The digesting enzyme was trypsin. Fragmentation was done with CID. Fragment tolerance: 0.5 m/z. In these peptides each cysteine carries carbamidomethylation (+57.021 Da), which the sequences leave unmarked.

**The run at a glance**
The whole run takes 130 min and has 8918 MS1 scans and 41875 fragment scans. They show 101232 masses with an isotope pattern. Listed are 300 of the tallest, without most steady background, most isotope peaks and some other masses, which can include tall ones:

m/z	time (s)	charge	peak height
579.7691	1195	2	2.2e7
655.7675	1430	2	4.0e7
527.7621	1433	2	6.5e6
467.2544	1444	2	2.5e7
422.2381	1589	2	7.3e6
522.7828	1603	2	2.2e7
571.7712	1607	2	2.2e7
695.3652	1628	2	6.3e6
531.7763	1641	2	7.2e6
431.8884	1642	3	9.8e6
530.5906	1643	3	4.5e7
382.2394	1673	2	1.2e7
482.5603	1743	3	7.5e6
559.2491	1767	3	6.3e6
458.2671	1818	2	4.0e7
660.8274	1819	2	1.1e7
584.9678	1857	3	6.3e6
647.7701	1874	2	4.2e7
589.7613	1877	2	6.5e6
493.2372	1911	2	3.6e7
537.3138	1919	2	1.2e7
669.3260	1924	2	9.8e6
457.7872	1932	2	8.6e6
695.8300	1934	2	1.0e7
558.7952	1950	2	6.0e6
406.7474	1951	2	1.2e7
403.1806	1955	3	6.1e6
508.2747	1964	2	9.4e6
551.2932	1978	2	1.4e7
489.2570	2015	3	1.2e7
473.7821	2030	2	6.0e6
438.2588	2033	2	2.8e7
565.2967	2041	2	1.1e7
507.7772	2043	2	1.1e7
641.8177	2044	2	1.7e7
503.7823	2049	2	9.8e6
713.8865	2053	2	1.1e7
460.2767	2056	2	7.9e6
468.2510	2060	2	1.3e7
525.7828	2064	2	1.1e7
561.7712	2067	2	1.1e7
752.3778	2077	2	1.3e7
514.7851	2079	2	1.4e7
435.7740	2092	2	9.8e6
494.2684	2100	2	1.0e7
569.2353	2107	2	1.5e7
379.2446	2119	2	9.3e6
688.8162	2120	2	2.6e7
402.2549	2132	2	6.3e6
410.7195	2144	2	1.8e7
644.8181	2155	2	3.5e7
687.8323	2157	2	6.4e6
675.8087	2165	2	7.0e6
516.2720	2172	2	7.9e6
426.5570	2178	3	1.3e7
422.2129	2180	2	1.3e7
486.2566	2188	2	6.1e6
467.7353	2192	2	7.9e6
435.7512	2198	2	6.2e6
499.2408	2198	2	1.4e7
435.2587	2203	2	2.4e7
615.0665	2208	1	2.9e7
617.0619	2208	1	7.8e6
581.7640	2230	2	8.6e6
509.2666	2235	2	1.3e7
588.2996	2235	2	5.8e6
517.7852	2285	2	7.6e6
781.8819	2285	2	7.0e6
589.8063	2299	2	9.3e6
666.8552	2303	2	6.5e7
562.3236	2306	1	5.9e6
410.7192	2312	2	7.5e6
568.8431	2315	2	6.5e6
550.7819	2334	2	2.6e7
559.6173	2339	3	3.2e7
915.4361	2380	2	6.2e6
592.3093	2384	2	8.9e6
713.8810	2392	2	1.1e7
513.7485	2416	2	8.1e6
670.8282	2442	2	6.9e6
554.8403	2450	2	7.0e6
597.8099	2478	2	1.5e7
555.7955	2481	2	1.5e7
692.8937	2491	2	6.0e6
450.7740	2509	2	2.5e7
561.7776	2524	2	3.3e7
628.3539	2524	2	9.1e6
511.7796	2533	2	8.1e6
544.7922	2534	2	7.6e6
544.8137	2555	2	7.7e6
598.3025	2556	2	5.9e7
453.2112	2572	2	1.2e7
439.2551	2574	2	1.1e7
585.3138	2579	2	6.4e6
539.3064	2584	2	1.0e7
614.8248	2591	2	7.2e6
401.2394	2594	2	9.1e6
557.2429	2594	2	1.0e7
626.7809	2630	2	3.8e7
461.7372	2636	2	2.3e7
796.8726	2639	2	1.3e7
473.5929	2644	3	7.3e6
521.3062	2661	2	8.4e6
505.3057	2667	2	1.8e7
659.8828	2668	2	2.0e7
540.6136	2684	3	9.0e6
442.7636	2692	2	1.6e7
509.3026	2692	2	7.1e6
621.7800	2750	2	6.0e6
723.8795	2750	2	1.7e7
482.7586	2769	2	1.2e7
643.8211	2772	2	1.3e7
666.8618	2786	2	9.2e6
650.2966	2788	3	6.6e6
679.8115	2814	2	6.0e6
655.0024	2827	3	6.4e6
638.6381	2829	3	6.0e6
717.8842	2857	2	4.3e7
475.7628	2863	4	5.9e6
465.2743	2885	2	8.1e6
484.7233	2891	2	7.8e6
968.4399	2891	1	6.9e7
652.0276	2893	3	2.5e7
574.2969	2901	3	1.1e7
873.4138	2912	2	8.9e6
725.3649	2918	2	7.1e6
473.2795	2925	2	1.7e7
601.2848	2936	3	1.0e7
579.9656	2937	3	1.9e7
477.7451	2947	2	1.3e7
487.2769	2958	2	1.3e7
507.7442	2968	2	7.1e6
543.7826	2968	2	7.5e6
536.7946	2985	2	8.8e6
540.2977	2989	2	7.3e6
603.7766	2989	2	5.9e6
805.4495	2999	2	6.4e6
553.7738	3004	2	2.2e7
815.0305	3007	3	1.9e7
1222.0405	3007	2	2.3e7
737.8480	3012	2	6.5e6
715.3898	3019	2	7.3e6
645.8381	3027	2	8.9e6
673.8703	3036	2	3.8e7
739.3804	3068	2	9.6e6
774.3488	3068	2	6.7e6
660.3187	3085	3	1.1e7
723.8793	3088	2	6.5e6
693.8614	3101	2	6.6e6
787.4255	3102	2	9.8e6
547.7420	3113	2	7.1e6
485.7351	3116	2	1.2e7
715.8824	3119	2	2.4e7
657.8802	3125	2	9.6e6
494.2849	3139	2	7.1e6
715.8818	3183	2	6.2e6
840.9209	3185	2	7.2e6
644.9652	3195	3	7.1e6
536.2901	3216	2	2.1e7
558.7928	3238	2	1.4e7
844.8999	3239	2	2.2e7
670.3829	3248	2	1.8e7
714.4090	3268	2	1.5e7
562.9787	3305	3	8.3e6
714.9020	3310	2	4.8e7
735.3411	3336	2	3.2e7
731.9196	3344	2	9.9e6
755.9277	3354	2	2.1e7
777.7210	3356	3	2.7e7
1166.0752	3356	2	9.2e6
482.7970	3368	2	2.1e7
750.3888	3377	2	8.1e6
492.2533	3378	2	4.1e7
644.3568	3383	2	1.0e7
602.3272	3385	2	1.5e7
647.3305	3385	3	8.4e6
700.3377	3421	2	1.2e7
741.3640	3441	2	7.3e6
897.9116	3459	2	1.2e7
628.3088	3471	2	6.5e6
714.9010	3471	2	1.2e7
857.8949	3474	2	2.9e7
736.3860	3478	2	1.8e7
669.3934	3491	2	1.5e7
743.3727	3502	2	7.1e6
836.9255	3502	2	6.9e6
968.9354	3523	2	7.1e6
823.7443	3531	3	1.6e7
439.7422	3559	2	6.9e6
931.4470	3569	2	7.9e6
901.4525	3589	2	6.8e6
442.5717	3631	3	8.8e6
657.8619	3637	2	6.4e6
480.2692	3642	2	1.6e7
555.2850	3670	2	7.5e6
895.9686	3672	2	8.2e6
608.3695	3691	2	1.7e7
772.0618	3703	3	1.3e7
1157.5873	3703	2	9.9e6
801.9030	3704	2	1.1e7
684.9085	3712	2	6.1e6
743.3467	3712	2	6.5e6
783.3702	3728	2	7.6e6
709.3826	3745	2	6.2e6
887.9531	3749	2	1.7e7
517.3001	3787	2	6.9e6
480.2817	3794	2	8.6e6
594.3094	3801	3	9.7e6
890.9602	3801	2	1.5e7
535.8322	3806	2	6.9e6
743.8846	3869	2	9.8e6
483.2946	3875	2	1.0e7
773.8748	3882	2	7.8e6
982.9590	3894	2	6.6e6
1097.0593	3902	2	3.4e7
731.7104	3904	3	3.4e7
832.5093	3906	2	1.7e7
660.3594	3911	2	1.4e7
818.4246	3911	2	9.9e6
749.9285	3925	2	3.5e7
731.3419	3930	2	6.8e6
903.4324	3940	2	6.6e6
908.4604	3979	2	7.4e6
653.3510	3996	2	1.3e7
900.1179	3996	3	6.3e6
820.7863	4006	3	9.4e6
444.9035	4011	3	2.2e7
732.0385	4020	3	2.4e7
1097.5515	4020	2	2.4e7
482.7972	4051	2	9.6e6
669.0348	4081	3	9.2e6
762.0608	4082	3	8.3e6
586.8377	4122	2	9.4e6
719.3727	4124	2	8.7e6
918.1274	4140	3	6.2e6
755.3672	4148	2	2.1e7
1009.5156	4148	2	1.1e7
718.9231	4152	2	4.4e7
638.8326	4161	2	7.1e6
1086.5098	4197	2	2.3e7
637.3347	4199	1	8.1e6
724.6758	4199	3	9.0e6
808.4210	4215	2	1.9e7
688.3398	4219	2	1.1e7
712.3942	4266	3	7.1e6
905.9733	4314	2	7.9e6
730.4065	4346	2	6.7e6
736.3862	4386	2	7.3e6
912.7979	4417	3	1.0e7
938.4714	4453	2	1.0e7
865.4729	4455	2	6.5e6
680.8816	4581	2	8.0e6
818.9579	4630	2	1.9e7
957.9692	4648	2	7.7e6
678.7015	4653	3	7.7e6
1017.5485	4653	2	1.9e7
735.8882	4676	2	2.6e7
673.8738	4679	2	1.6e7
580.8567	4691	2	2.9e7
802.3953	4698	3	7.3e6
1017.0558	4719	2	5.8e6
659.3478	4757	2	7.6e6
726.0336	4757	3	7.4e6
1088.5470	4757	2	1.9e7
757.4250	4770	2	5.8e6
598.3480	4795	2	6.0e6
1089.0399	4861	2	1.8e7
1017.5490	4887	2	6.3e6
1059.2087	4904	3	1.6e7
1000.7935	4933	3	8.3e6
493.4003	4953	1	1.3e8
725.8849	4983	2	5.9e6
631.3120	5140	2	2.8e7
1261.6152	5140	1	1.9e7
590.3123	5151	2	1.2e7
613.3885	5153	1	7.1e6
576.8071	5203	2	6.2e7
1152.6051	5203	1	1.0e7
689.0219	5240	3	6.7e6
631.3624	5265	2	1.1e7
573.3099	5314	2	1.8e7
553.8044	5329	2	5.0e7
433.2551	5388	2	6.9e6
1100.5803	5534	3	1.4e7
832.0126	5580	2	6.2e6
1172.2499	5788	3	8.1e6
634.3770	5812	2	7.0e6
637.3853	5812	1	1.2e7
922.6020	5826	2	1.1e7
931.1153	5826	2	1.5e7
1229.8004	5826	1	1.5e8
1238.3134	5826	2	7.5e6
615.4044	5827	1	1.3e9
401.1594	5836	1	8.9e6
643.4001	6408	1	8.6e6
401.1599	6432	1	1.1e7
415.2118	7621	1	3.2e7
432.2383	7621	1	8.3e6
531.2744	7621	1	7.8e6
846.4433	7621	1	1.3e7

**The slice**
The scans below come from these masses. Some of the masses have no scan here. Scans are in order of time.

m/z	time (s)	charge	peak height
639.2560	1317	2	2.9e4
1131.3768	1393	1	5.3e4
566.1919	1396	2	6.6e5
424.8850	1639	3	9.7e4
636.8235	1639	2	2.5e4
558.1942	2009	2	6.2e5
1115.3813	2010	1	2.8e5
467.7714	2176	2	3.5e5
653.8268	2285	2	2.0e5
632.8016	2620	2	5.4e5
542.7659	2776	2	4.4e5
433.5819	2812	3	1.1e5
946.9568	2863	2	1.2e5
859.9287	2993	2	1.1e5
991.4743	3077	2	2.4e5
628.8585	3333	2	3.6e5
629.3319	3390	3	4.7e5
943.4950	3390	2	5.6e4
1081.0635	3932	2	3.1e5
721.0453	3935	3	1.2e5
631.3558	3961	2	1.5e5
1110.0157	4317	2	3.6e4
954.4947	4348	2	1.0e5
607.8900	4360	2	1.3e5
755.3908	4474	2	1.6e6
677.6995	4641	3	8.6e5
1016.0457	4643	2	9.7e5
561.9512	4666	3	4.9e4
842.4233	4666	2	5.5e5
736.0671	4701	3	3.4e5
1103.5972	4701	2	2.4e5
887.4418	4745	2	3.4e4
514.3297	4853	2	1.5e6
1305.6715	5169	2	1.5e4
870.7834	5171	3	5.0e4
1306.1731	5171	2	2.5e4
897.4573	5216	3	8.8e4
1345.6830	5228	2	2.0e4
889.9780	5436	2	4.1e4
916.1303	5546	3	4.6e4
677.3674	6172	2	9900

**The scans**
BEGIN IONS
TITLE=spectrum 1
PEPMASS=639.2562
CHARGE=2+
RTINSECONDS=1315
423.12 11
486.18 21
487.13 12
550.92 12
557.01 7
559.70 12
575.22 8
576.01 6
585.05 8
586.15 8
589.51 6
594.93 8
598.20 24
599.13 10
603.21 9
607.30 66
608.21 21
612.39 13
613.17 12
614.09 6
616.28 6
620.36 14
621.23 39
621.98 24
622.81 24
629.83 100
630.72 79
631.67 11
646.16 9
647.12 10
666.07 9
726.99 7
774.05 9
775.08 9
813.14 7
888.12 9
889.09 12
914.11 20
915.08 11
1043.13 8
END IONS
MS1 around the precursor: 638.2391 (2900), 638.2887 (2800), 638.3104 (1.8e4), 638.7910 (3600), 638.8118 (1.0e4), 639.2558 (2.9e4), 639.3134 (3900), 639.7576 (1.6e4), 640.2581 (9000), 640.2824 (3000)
Assignments:
423.12: y3
550.92: y4
629.83: precursor-H2O++
666.07: y5
726.99: b6
813.14: y6
914.11: y7
915.08: y7 isotope
1043.13: y8
Plausible peptides: {"M[+15.9949]SETM[+15.9949]DQFEK": "99%"}

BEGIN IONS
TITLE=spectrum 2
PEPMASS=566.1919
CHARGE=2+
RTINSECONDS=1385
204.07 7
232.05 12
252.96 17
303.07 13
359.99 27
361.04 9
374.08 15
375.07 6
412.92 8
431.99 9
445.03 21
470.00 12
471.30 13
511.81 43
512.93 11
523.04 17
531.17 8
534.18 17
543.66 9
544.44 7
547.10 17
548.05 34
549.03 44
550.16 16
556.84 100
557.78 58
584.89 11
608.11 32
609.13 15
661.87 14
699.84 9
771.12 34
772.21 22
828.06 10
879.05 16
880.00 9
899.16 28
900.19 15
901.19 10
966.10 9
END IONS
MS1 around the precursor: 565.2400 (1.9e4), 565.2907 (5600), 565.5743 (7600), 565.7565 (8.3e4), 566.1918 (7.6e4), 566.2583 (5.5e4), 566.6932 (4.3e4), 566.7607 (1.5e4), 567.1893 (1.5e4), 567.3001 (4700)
Assignments:
252.96: y2
412.92: y3
431.99: b4
470.00: y4
547.10: b5
556.84: precursor-H2O++
879.05: b8
880.00: b8 isotope
966.10: b9
Plausible peptides: {"CGTLDDGCSM[+15.9949]": "99%"}

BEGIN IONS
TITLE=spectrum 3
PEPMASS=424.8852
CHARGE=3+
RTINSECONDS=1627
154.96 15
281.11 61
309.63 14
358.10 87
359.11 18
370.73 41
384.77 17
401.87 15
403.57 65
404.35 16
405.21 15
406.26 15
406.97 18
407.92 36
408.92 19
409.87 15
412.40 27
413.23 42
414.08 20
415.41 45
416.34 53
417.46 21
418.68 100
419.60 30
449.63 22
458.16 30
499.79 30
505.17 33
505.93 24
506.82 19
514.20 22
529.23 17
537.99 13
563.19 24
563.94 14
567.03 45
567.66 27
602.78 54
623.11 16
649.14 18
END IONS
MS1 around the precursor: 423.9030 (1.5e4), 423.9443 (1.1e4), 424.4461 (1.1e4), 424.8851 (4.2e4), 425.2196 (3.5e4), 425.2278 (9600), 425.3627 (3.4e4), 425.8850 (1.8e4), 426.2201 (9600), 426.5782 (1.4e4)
Assignments:
309.63: y5++
358.10: y3
359.11: y3 isotope
384.77: b6++
458.16: b7++
505.17: y4
563.19: y9++
563.94: b9++
Plausible peptides: {"FLHEQLM[+15.9949]PNK": "99%"}

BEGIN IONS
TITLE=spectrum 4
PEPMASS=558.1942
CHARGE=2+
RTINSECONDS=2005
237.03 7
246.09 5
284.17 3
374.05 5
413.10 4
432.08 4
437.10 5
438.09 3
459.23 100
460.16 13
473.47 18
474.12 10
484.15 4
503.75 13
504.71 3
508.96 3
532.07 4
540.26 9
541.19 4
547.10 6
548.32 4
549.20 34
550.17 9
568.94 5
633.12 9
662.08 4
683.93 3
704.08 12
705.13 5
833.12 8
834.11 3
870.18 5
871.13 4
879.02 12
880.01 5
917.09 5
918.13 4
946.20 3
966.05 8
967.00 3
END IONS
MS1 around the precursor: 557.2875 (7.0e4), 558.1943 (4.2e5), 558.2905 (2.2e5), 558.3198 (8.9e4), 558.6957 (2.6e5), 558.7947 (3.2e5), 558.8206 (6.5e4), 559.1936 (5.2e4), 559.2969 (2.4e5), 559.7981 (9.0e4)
Against scan 2, this peptide measures about 16.00 Da lighter. Shared peaks include scan 2's b4, b5, b8 and b9. Moved by the same mass: scan 2's y2 to 237.03.
Assignments:
237.03: y2
432.08: b4
547.10: b5
549.20: precursor-H2O++
568.94: y5
662.08: b6
683.93: y6
879.02: b8
966.05: b9
967.00: b9 isotope
Plausible peptides: {"CGTLDDGCSM": "99%"}

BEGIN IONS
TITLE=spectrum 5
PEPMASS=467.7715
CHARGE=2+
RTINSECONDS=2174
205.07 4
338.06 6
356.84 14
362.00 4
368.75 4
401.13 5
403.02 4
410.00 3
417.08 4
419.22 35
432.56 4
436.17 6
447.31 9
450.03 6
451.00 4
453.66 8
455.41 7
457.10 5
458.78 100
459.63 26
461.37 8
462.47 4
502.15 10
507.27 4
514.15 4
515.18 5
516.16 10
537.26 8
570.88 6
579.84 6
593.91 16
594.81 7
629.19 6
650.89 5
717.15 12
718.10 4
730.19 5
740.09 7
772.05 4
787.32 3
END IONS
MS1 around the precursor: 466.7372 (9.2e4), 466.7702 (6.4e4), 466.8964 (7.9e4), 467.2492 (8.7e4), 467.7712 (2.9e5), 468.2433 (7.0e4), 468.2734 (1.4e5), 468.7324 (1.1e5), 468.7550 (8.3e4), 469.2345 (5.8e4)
Assignments:
205.07: b2
356.84: y7-H2O++
401.13: b4-H2O
403.02: y4
419.22: b4
458.78: precursor-H2O++
514.15: b5-H2O
516.16: y5
629.19: y6
717.15: b7
718.10: b7 isotope
730.19: y7
787.32: y8
Plausible peptides: {"FGTILQGAK": "90%"}

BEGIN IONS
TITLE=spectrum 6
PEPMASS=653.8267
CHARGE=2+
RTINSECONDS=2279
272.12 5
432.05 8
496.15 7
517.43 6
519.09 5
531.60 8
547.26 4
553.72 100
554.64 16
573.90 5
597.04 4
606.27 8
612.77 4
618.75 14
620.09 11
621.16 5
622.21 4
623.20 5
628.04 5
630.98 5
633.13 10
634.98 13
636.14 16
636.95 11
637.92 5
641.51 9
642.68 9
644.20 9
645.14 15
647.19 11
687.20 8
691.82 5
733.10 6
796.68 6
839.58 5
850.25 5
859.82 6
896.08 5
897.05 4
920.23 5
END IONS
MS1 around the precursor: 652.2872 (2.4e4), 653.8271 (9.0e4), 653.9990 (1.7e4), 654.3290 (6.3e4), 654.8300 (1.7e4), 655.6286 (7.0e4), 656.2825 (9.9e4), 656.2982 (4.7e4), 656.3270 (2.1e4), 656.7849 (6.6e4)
Assignments:
272.12: y2
432.05: y3
519.09: y4
553.72: y9++
618.75: y10++
620.09: y5
621.16: y5 isotope
687.20: b6
Plausible peptides: {"AEPIYITSCPR": "99%"}

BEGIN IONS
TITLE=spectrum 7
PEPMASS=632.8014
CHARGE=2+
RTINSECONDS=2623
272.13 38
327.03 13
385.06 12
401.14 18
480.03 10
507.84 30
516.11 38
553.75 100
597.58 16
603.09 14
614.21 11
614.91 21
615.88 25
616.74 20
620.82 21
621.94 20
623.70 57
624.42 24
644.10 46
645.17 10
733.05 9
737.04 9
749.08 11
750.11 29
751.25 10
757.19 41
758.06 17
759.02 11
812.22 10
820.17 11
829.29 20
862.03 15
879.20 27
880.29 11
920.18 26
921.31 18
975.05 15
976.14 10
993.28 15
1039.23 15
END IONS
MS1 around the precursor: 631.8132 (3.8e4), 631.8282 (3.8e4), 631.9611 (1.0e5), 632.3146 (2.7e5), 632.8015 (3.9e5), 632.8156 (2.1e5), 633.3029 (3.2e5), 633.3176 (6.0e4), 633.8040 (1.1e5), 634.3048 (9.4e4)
Assignments:
272.13: y2
327.03: b3-H2O
401.14: y3
480.03: a4
507.84: b4
516.11: y4
553.75: y8++
603.09: b5-H2O
623.70: precursor-H2O++
644.10: y5
645.17: y5 isotope
749.08: b6
757.19: y6
758.06: y6 isotope
920.18: y7
921.31: y7 isotope
993.28: b8
Plausible peptides: {"ASWYIQDEPR": "99%"}

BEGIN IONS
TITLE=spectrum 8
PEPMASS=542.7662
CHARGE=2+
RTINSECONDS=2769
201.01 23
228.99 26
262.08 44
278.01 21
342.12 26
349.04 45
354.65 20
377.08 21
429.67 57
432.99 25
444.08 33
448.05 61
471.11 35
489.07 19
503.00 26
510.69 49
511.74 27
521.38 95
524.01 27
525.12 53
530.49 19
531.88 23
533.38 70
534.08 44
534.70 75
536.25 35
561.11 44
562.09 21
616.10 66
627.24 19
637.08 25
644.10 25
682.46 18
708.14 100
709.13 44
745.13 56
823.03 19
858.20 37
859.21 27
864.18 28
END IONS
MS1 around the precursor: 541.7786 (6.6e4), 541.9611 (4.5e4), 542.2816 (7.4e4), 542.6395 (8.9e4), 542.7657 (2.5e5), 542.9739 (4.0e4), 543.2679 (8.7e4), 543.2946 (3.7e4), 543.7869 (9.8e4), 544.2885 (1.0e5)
Assignments:
262.08: y2
278.01: b3
354.65: y5++
377.08: b4
448.05: y3
524.01: b5
533.38: precursor-H2O++
561.11: y4
562.09: y4 isotope
637.08: b6
708.14: y5
709.13: y5 isotope
864.18: y7
Plausible peptides: {"YGGVM[+15.9949]LWSR": "99%"}

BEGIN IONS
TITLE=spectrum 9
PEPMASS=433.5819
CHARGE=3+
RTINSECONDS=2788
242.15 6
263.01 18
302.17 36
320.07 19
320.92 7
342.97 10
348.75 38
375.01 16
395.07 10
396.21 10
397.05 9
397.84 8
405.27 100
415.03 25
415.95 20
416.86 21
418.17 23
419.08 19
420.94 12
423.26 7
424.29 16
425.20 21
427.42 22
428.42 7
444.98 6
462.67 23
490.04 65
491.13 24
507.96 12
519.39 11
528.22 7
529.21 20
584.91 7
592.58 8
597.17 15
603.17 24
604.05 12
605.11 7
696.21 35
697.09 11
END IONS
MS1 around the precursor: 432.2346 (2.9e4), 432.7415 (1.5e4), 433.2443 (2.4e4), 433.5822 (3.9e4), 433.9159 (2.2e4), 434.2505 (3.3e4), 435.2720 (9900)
Assignments:
242.15: b2
302.17: y5++
348.75: b6++
375.01: y3
396.21: b7-H2O++
405.27: b7++
462.67: b8++
490.04: y4
491.13: y4 isotope
529.21: y9++
597.17: b5
603.17: y5
604.05: y5 isotope
696.21: b6
697.09: b6 isotope
Plausible peptides: {"KIPEEVLDSIR": "99%"}

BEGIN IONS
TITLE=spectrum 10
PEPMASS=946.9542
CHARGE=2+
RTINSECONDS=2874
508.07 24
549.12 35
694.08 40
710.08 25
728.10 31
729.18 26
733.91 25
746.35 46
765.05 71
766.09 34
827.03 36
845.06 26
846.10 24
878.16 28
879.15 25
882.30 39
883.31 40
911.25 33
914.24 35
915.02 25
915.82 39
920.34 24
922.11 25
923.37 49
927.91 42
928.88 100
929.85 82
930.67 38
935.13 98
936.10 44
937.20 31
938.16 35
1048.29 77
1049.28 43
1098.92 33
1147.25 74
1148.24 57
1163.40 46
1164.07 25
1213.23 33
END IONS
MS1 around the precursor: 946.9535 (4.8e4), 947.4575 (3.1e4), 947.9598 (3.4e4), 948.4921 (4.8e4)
Assignments:
508.07: y5
694.08: y7
728.10: b8-H2O
746.35: b8
765.05: y8
766.09: y8 isotope
845.06: b9
878.16: y9
935.13: y10
936.10: y10 isotope
938.16: precursor-H2O++
1048.29: y11
1049.28: y11 isotope
1147.25: y12
1148.24: y12 isotope
Plausible peptides: {"SAGDSQTVVIGLAADSGCGK": "90%"}

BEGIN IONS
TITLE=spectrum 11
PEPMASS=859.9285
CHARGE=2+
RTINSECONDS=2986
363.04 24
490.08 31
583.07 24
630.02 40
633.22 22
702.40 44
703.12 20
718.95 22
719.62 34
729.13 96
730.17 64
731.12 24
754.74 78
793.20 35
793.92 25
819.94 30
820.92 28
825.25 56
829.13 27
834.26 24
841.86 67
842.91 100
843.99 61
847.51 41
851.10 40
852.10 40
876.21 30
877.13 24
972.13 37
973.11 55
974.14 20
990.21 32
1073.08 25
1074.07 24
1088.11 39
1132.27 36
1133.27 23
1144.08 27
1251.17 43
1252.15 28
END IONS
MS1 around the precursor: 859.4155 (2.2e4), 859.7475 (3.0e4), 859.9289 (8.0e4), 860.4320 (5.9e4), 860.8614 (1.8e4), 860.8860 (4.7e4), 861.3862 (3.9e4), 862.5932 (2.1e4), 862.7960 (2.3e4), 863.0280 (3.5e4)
Assignments:
490.08: y4
702.40: y13++
729.13: y7
876.21: y8
990.21: b8
1132.27: y10
1133.27: y10 isotope
Plausible peptides: {"EWTGIQQFPAATQNK": "90%"}

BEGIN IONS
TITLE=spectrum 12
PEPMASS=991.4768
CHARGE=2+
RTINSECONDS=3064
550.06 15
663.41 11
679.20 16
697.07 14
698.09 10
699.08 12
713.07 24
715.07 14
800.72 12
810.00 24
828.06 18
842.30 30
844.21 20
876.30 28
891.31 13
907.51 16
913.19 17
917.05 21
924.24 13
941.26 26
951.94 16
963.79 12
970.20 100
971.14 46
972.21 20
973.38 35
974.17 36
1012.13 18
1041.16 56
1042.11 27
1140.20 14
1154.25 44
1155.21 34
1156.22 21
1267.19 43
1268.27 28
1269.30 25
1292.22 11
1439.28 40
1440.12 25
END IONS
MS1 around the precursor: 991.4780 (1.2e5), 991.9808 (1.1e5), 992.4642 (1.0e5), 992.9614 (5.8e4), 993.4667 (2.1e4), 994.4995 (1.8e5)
Assignments:
550.06: y6
697.07: b7-H2O
713.07: y7
715.07: b7
810.00: b8-H2O
828.06: b8
842.30: y8
891.31: y18++
913.19: y9 or a9
924.24: b9-NH3
941.26: b9
970.20: y10
971.14: y10 isotope
1012.13: b10
1041.16: y11
1042.11: y11 isotope
1140.20: b12
1154.25: y12
1155.21: y12 isotope
1267.19: y13
1268.27: y13 isotope
Plausible peptides: {"EAGQDTIILAGAEYGSGSSR": "90%"}

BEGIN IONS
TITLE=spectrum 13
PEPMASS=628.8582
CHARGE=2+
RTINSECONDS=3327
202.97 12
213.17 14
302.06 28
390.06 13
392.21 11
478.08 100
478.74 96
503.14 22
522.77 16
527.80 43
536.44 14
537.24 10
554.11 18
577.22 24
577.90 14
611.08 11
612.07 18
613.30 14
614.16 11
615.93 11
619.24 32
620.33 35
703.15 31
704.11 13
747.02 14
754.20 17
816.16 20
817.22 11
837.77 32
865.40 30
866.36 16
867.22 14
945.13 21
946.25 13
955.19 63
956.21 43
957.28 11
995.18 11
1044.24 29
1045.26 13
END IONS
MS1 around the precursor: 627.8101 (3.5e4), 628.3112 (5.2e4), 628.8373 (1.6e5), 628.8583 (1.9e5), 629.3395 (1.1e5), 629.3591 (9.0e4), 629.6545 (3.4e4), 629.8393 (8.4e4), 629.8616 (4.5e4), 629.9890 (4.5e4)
Assignments:
213.17: b2
390.06: y3
503.14: y4
522.77: y9++
554.11: b5
703.15: y6
704.11: y6 isotope
754.20: b7
816.16: y7
817.22: y7 isotope
945.13: y8
946.25: y8 isotope
995.18: b9
1044.24: y9
1045.26: y9 isotope
Plausible peptides: {"VLVELAELQDK": "99%"}

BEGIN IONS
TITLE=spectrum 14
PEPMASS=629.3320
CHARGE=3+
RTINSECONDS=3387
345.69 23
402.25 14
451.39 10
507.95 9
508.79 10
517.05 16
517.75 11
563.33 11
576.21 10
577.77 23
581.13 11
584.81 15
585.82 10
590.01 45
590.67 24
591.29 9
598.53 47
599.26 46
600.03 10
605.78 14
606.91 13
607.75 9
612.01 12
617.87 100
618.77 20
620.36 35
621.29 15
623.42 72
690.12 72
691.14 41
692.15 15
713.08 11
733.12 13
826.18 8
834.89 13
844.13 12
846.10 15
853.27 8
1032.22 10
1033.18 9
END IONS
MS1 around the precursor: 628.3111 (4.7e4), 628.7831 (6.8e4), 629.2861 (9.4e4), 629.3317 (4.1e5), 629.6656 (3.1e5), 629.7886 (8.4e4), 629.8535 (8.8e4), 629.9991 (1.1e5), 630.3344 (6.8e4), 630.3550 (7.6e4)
Assignments:
345.69: y6++
451.39: b8-H2O++
517.75: b9++
563.33: b5
576.21: y5-NH3
590.01: b10-H2O++
598.53: b10++
605.78: y10++
623.42: precursor-H2O+++
690.12: y6
691.14: y6 isotope
834.89: b14++ or y14-H2O++
844.13: y14++
853.27: y7
Plausible peptides: {"QALHLLQDNYPEFVAK": "90%"}

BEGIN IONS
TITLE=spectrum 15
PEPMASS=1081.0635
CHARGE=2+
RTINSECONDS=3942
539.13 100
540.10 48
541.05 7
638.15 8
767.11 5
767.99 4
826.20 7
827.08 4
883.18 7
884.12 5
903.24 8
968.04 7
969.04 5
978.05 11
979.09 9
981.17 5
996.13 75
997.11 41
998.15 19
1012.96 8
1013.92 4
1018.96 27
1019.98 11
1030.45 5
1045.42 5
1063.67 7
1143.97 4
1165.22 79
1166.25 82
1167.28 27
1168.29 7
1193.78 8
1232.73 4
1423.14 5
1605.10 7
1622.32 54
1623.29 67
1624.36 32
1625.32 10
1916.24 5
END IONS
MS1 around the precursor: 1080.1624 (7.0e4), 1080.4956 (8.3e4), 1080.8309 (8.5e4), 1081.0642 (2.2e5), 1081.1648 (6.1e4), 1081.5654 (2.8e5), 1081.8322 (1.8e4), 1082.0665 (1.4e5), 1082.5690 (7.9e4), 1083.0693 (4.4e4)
Assignments:
539.13: y5
540.10: y5 isotope
638.15: y6
767.11: y7
826.20: b7
827.08: b7 isotope
883.18: b8
884.12: b8 isotope
978.05: b9-H2O
996.13: b9 or y18++
1045.42: y19++
1165.22: y11
1622.32: b15
1623.29: b15 isotope
Plausible peptides: {"AVEYLYSGIPETAEVPPVAR": "90%"}

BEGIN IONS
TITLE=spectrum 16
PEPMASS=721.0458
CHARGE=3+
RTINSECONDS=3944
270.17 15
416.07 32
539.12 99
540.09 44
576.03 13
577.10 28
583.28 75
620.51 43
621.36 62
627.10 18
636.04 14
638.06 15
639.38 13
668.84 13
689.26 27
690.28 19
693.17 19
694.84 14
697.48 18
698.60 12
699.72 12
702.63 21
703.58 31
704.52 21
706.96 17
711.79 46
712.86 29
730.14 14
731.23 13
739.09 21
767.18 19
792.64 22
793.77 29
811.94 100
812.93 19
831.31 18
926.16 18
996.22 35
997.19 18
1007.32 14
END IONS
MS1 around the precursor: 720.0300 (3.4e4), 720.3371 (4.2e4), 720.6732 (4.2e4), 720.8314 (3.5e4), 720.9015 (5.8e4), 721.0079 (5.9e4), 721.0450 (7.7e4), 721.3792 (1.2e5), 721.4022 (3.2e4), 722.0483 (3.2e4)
The same neutral mass as scan 15, in a different charge state and at about the same time. Shared peaks include scan 15's y5, y6 and y7.
Assignments:
270.17: y5++
539.12: y5
540.09: y5 isotope
576.03: b5
583.28: y11++
638.06: y6
711.79: y14++
739.09: b6
767.18: y7
793.77: y15++
811.94: b15++
996.22: b9 or y18++
Plausible peptides: {"AVEYLYSGIPETAEVPPVAR": "90%"}

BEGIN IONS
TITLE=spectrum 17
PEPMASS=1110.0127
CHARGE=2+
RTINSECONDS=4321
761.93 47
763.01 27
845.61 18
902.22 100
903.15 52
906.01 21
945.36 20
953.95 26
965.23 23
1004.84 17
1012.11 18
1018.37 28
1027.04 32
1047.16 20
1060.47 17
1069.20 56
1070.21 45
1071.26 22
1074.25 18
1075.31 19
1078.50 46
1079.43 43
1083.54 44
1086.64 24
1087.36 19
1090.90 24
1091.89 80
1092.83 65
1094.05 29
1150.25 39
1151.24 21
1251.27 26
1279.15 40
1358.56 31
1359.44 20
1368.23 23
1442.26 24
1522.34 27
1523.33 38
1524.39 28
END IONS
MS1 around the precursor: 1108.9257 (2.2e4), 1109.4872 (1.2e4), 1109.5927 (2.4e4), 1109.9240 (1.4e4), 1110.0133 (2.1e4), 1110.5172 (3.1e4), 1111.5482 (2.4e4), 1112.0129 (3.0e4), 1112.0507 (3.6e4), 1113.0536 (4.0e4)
Assignments:
953.95: b20++
965.23: b10
1012.11: y9
1069.20: y10
1070.21: y10 isotope
1150.25: b12
1151.24: b12 isotope
Plausible peptides: {"HTGPGLLSMANAGPDTNGSQFF": "75%", "none of these": "25%"}

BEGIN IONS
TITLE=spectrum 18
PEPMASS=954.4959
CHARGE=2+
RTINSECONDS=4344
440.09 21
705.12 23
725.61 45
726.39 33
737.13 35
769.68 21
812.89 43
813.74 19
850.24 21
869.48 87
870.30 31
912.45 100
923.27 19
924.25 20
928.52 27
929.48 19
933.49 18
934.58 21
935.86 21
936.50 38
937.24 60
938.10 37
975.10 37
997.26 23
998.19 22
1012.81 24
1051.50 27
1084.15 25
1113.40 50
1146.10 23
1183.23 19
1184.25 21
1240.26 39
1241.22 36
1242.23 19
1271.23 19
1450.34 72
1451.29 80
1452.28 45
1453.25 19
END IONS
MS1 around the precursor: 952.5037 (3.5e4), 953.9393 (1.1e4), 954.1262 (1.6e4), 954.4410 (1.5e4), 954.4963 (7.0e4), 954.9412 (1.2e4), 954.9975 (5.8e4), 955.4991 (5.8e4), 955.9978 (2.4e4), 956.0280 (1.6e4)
Assignments:
440.09: b5-H2O
725.61: y13++
737.13: y6
769.68: y14++
812.89: y15++
850.24: y7
869.48: y16++
997.26: y8
1183.23: y10
1240.26: y11
1241.22: y11 isotope
1450.34: y13
Plausible peptides: {"AVLSSPIGGEFLTDCLTK": "99%"}

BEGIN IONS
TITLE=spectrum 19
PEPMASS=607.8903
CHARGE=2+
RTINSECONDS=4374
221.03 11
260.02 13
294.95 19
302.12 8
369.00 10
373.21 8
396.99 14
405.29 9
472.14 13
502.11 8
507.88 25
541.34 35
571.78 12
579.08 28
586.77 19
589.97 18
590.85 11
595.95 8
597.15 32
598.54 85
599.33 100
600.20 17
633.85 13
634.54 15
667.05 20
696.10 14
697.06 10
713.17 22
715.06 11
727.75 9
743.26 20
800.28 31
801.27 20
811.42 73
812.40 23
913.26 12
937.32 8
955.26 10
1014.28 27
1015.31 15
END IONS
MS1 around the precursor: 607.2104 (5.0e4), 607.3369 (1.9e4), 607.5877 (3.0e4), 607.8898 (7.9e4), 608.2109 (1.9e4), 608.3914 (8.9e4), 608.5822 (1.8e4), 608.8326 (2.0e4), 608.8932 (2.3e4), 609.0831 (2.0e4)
Assignments:
260.02: y2
302.12: b3
373.21: y3
396.99: b4-H2O
472.14: y4
502.11: b5
507.88: y9++
597.15: b6-H2O
598.54: precursor-H2O++
600.20: y5
713.17: y6
743.26: b7
800.28: y7
801.27: y7 isotope
937.32: b9-H2O
955.26: b9
Plausible peptides: {"SLTISLQVILK": "99%"}

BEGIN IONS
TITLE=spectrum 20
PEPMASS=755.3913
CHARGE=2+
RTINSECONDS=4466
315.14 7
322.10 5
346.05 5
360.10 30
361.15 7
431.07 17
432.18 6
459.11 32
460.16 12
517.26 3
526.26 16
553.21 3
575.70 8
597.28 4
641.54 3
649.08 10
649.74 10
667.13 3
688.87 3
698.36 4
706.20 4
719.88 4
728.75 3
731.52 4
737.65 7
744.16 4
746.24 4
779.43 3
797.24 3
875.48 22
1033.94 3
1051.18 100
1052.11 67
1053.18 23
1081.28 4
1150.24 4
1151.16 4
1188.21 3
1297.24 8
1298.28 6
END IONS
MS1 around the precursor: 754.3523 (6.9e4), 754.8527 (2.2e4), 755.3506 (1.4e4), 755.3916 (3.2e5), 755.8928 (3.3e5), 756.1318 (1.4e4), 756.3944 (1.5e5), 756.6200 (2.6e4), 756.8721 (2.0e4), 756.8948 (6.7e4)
Assignments:
322.10: y2
360.10: b3
361.15: b3 isotope
431.07: a4
459.11: b4
460.16: b4 isotope
526.26: y8++
575.70: y9++
649.74: y10++
667.13: y5
746.24: precursor-H2O++
1051.18: y8
1052.11: y8 isotope
1150.24: y9
1188.21: b10
1297.24: y10
1298.28: y10 isotope
Plausible peptides: {"VIFVPWTETDFR": "99%"}

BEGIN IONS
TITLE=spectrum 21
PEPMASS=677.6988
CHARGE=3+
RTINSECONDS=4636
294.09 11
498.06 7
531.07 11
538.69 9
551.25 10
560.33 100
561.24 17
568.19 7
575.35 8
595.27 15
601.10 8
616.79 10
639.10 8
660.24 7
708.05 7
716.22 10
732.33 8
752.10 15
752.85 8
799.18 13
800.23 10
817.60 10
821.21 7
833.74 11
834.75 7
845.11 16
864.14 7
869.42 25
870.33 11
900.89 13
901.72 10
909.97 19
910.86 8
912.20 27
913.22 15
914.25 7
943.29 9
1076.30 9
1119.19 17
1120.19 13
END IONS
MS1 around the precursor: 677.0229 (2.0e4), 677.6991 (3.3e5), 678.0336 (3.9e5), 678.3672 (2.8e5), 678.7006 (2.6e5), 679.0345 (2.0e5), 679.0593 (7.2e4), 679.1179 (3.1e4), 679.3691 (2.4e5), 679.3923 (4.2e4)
Assignments:
294.09: y2
560.33: y10++
568.19: b5
575.35: b11-H2O++
616.79: y11++
639.10: b6
732.33: y13++
799.18: b7
833.74: b15++
864.14: y7
869.42: b16++
900.89: y16-H2O++
909.97: y16++
912.20: b8
913.22: b8 isotope
943.29: b17++
1119.19: y10
1120.19: y10 isotope
Plausible peptides: {"VIIELACIPSAEEQLAFK": "90%"}

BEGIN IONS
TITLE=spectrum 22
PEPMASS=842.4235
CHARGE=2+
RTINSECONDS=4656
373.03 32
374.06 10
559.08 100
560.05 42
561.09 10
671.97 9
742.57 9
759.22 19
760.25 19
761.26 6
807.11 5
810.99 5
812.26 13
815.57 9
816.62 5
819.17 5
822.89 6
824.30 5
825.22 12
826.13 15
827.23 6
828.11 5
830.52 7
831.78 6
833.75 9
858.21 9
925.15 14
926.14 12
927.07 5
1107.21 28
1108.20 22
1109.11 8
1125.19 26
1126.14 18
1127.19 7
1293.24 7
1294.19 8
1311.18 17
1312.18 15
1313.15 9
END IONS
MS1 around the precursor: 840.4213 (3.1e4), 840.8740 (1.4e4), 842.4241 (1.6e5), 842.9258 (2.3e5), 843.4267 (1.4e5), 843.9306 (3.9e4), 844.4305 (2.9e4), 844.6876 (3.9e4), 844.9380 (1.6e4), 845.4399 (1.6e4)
Assignments:
373.03: y3
374.06: y3 isotope
559.08: y4
560.05: y4 isotope
759.22: y6
807.11: y13++
826.13: b7
827.23: b7 isotope
858.21: y7
925.15: b8
1107.21: b10-H2O
1108.20: b10-H2O isotope
1125.19: b10
1126.14: b10 isotope
1293.24: b11-H2O
1294.19: b11-H2O isotope
Plausible peptides: {"AELFSDYVSIWPTR": "99%"}

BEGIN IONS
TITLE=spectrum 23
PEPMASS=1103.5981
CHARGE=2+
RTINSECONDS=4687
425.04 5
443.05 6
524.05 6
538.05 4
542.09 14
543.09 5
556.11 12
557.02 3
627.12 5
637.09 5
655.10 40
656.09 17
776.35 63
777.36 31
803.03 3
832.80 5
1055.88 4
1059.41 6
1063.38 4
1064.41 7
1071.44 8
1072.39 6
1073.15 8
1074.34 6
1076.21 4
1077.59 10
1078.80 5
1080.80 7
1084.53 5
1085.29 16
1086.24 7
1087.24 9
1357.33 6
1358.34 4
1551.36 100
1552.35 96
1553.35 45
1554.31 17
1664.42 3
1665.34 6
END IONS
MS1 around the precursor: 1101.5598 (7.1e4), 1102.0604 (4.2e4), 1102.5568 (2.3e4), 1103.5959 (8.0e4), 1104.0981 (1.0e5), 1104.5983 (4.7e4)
Assignments:
425.04: b4-H2O
443.05: b4
524.05: b5-H2O
542.09: b5
543.09: b5 isotope
627.12: a6
637.09: b6-H2O
655.10: b6
656.09: b6 isotope
776.35: y15++
832.80: y16++
1357.33: y13
1551.36: y15
1552.35: y15 isotope
Plausible peptides: {"EVVDVIPPGPELLVSEGESIK": "90%"}

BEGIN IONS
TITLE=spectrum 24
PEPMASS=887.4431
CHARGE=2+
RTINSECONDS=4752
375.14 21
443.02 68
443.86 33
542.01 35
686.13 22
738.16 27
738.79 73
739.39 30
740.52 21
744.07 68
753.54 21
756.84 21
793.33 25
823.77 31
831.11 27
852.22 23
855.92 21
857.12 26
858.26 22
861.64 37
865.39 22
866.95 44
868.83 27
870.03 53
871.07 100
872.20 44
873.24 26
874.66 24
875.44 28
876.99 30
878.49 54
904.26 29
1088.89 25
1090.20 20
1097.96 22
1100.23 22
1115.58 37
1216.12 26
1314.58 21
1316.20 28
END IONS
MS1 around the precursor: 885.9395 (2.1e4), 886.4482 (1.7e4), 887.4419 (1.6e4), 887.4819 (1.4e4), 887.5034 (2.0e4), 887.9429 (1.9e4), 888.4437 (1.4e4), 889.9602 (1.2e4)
Assignments:
878.49: precursor-H2O++
Plausible peptides: {"VEWCVLDWNVNAIR": "60%", "none of these": "40%"}

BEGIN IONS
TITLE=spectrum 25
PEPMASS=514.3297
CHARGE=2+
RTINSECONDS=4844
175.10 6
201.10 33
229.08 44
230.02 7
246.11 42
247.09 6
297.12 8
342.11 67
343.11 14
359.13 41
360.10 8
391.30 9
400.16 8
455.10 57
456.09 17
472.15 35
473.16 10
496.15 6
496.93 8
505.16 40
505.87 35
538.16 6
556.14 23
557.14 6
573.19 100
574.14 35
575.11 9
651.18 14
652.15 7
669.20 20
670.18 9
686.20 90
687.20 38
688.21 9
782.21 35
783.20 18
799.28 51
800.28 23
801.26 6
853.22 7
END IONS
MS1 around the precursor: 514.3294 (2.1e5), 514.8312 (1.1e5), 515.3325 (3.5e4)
Assignments:
175.10: y1
201.10: a2
229.08: b2
246.11: y2
342.11: b3
359.13: y3
360.10: y3 isotope
391.30: y7-H2O++
400.16: y7++
455.10: b4
456.09: b4 isotope
472.15: y4
473.16: y4 isotope
505.16: precursor-H2O++
538.16: b5-H2O
556.14: b5
557.14: b5 isotope
573.19: y5
574.14: y5 isotope
651.18: b6-H2O
652.15: b6-H2O isotope
669.20: b6
670.18: b6 isotope
686.20: y6
687.20: y6 isotope
782.21: b7
783.20: b7 isotope
799.28: y7
800.28: y7 isotope
853.22: b8
Plausible peptides: {"DLLLTLLAR": "99%"}

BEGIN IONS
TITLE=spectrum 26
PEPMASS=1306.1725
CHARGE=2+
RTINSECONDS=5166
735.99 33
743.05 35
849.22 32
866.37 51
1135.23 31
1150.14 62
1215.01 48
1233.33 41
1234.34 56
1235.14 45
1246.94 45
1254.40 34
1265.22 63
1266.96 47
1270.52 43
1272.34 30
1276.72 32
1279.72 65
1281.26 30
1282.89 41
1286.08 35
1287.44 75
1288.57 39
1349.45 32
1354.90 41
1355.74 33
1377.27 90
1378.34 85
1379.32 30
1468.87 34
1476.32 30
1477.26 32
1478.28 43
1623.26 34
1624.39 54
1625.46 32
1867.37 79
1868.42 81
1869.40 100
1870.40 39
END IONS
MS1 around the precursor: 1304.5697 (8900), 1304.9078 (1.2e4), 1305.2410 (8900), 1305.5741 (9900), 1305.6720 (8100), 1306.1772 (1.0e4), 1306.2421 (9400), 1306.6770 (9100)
Assignments:
735.99: y6
743.05: b7
849.22: y7
1150.14: y10
1233.33: b11
1377.27: y12
1378.34: y12 isotope
1476.32: y13
1477.26: y13 isotope
Plausible peptides: {"LIDQSGEPFFVLNSDVISEYPLK picked at isotope +1": "45%", "none of these": "55%"}

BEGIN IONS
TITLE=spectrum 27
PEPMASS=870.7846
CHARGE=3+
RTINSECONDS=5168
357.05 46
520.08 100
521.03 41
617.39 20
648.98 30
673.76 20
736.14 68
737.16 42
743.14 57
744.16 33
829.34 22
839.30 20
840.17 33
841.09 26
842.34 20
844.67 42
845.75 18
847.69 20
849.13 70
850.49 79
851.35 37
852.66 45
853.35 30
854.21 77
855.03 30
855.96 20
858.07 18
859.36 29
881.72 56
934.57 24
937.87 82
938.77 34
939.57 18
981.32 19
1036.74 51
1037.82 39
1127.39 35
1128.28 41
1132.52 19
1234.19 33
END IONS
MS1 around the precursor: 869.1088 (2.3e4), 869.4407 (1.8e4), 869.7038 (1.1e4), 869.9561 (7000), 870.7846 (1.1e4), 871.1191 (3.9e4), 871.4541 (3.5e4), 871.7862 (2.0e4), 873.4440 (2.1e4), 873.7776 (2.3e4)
Assignments:
357.05: y3
520.08: y4
521.03: y4 isotope
617.39: b11++
673.76: b12++
736.14: y6
737.16: y6 isotope
743.14: b7
744.16: b7 isotope
840.17: b8
849.13: y7
881.72: b16++
934.57: y16++
937.87: b17++
981.32: b18++
1127.39: b20++
Plausible peptides: {"LIDQSGEPFFVLNSDVISEYPLK": "90%"}

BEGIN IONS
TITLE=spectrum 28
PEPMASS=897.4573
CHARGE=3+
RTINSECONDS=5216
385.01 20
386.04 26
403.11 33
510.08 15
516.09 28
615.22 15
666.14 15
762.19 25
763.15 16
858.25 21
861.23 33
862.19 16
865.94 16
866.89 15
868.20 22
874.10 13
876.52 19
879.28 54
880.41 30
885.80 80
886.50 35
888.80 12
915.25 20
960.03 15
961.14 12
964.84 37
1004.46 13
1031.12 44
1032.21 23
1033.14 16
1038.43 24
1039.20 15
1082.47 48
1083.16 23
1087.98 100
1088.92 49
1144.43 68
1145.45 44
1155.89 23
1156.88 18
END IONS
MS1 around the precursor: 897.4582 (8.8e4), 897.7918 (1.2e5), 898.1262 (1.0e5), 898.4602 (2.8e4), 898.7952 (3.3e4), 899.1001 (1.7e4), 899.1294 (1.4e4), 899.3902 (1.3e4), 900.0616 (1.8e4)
Assignments:
385.01: y3-H2O
386.04: y3-NH3
403.11: y3
516.09: y4 or b5
615.22: y5
762.19: y6
763.15: y6 isotope
861.23: y7
862.19: y7 isotope
865.94: y16++
915.25: b18++
960.03: b9
964.84: b19++
1031.12: b10
1032.21: b10 isotope
1038.43: b20++
1087.98: y20++ or b21++
1144.43: b22++
1155.89: y22-H2O++
Plausible peptides: {"ITFPGEADEAPDTVTGDIVFVLQQK": "90%"}

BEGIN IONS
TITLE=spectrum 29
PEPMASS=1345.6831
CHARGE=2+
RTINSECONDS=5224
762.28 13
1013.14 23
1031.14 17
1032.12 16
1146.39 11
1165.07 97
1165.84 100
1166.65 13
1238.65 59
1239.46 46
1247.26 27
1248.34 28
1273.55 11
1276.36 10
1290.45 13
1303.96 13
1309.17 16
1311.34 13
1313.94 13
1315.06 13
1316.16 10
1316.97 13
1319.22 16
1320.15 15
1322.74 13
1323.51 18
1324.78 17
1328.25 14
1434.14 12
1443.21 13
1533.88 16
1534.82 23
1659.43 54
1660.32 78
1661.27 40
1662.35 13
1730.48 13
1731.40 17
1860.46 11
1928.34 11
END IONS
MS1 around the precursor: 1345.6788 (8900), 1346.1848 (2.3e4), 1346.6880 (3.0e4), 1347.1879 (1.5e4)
Assignments:
762.28: y6
1013.14: b10-H2O
1031.14: b10
1146.39: y10
1165.07: y22++
1238.65: y23++
1247.26: y11
1443.21: b14
1659.43: y15
1730.48: y16
1731.40: y16 isotope
Plausible peptides: {"ITFPGEADEAPDTVTGDIVFVLQQK": "90%"}

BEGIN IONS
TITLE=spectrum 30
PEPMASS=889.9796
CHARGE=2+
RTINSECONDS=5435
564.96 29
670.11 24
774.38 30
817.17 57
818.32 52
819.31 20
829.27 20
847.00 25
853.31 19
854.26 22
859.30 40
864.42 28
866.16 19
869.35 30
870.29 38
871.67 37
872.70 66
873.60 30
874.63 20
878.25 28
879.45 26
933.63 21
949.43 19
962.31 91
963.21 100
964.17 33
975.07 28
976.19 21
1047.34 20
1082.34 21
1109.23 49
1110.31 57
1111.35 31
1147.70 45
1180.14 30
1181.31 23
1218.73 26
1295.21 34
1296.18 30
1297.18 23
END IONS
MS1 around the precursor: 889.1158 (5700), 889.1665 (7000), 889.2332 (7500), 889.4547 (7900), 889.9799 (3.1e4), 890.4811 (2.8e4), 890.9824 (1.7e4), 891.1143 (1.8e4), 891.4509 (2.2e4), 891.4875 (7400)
Assignments:
670.11: b6
817.17: b7
962.31: y8
1109.23: y9
1180.14: y10
1181.31: y10 isotope
1295.21: y11
1296.18: y11 isotope
Plausible peptides: {"WLALDAFPYELIATR": "30%", "none of these": "70%"}

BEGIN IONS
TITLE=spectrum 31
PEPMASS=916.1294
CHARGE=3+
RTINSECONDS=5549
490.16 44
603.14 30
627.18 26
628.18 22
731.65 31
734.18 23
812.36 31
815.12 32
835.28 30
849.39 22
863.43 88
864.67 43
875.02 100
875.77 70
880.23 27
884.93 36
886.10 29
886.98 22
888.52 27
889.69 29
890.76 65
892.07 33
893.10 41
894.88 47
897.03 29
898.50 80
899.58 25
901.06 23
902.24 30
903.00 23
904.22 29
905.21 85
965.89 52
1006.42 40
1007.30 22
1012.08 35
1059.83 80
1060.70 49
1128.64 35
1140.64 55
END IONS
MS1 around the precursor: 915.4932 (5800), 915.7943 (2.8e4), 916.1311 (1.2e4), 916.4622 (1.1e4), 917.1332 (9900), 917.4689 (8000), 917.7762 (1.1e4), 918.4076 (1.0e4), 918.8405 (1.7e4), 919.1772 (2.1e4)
Assignments:
490.16: y4
603.14: y5
627.18: b6
734.18: y6
815.12: b8
849.39: b16++
965.89: y17++
1006.42: b19++
1059.83: y19++
1128.64: b21++ or b11
Plausible peptides: {"ISEALIGMDPTLQSQIDQAMIDLDK picked at isotope +1": "75%", "none of these": "25%"}

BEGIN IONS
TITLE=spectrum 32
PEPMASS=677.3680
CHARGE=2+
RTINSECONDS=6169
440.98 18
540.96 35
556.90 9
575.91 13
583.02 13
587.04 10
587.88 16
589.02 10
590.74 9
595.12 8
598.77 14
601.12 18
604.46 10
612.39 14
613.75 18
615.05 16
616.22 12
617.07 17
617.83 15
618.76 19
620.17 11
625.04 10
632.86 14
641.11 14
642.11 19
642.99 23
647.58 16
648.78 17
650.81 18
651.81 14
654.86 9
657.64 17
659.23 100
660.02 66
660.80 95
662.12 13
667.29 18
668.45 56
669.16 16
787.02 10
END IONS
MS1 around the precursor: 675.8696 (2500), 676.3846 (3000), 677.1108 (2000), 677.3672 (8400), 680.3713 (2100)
Assignments: -
Plausible peptides: unassigned

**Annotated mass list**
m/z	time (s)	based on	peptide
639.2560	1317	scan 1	M[+15.9949]SETM[+15.9949]DQFEK
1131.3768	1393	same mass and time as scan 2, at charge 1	CGTLDDGCSM[+15.9949]
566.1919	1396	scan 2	CGTLDDGCSM[+15.9949]
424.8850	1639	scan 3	FLHEQLM[+15.9949]PNK
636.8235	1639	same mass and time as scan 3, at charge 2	FLHEQLM[+15.9949]PNK
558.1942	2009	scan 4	CGTLDDGCSM
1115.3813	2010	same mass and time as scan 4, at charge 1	CGTLDDGCSM
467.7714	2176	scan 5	FGTILQGAK
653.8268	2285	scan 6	AEPIYITSCPR
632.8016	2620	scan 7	ASWYIQDEPR
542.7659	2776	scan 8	YGGVM[+15.9949]LWSR
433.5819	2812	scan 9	KIPEEVLDSIR
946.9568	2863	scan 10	SAGDSQTVVIGLAADSGCGK
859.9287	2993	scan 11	EWTGIQQFPAATQNK
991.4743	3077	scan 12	EAGQDTIILAGAEYGSGSSR
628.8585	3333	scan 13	VLVELAELQDK
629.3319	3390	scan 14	QALHLLQDNYPEFVAK
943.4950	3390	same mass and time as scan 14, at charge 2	QALHLLQDNYPEFVAK
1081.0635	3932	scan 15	AVEYLYSGIPETAEVPPVAR
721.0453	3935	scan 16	AVEYLYSGIPETAEVPPVAR
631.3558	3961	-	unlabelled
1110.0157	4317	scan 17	HTGPGLLSMANAGPDTNGSQFF (uncertain)
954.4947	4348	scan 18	AVLSSPIGGEFLTDCLTK
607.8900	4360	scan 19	SLTISLQVILK
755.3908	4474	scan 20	VIFVPWTETDFR
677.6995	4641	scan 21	VIIELACIPSAEEQLAFK
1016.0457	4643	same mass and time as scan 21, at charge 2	VIIELACIPSAEEQLAFK
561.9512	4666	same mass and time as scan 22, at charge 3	AELFSDYVSIWPTR
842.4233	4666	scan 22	AELFSDYVSIWPTR
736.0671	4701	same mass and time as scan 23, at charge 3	EVVDVIPPGPELLVSEGESIK
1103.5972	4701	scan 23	EVVDVIPPGPELLVSEGESIK
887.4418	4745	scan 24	VEWCVLDWNVNAIR (uncertain)
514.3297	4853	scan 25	DLLLTLLAR
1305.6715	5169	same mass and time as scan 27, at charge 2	LIDQSGEPFFVLNSDVISEYPLK
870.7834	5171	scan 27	LIDQSGEPFFVLNSDVISEYPLK
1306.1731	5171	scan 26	LIDQSGEPFFVLNSDVISEYPLK picked at isotope +1 (only a guess)
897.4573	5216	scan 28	ITFPGEADEAPDTVTGDIVFVLQQK
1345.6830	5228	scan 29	ITFPGEADEAPDTVTGDIVFVLQQK
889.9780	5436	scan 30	WLALDAFPYELIATR (only a guess)
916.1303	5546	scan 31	ISEALIGMDPTLQSQIDQAMIDLDK picked at isotope +1 (uncertain)
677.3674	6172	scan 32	unlabelled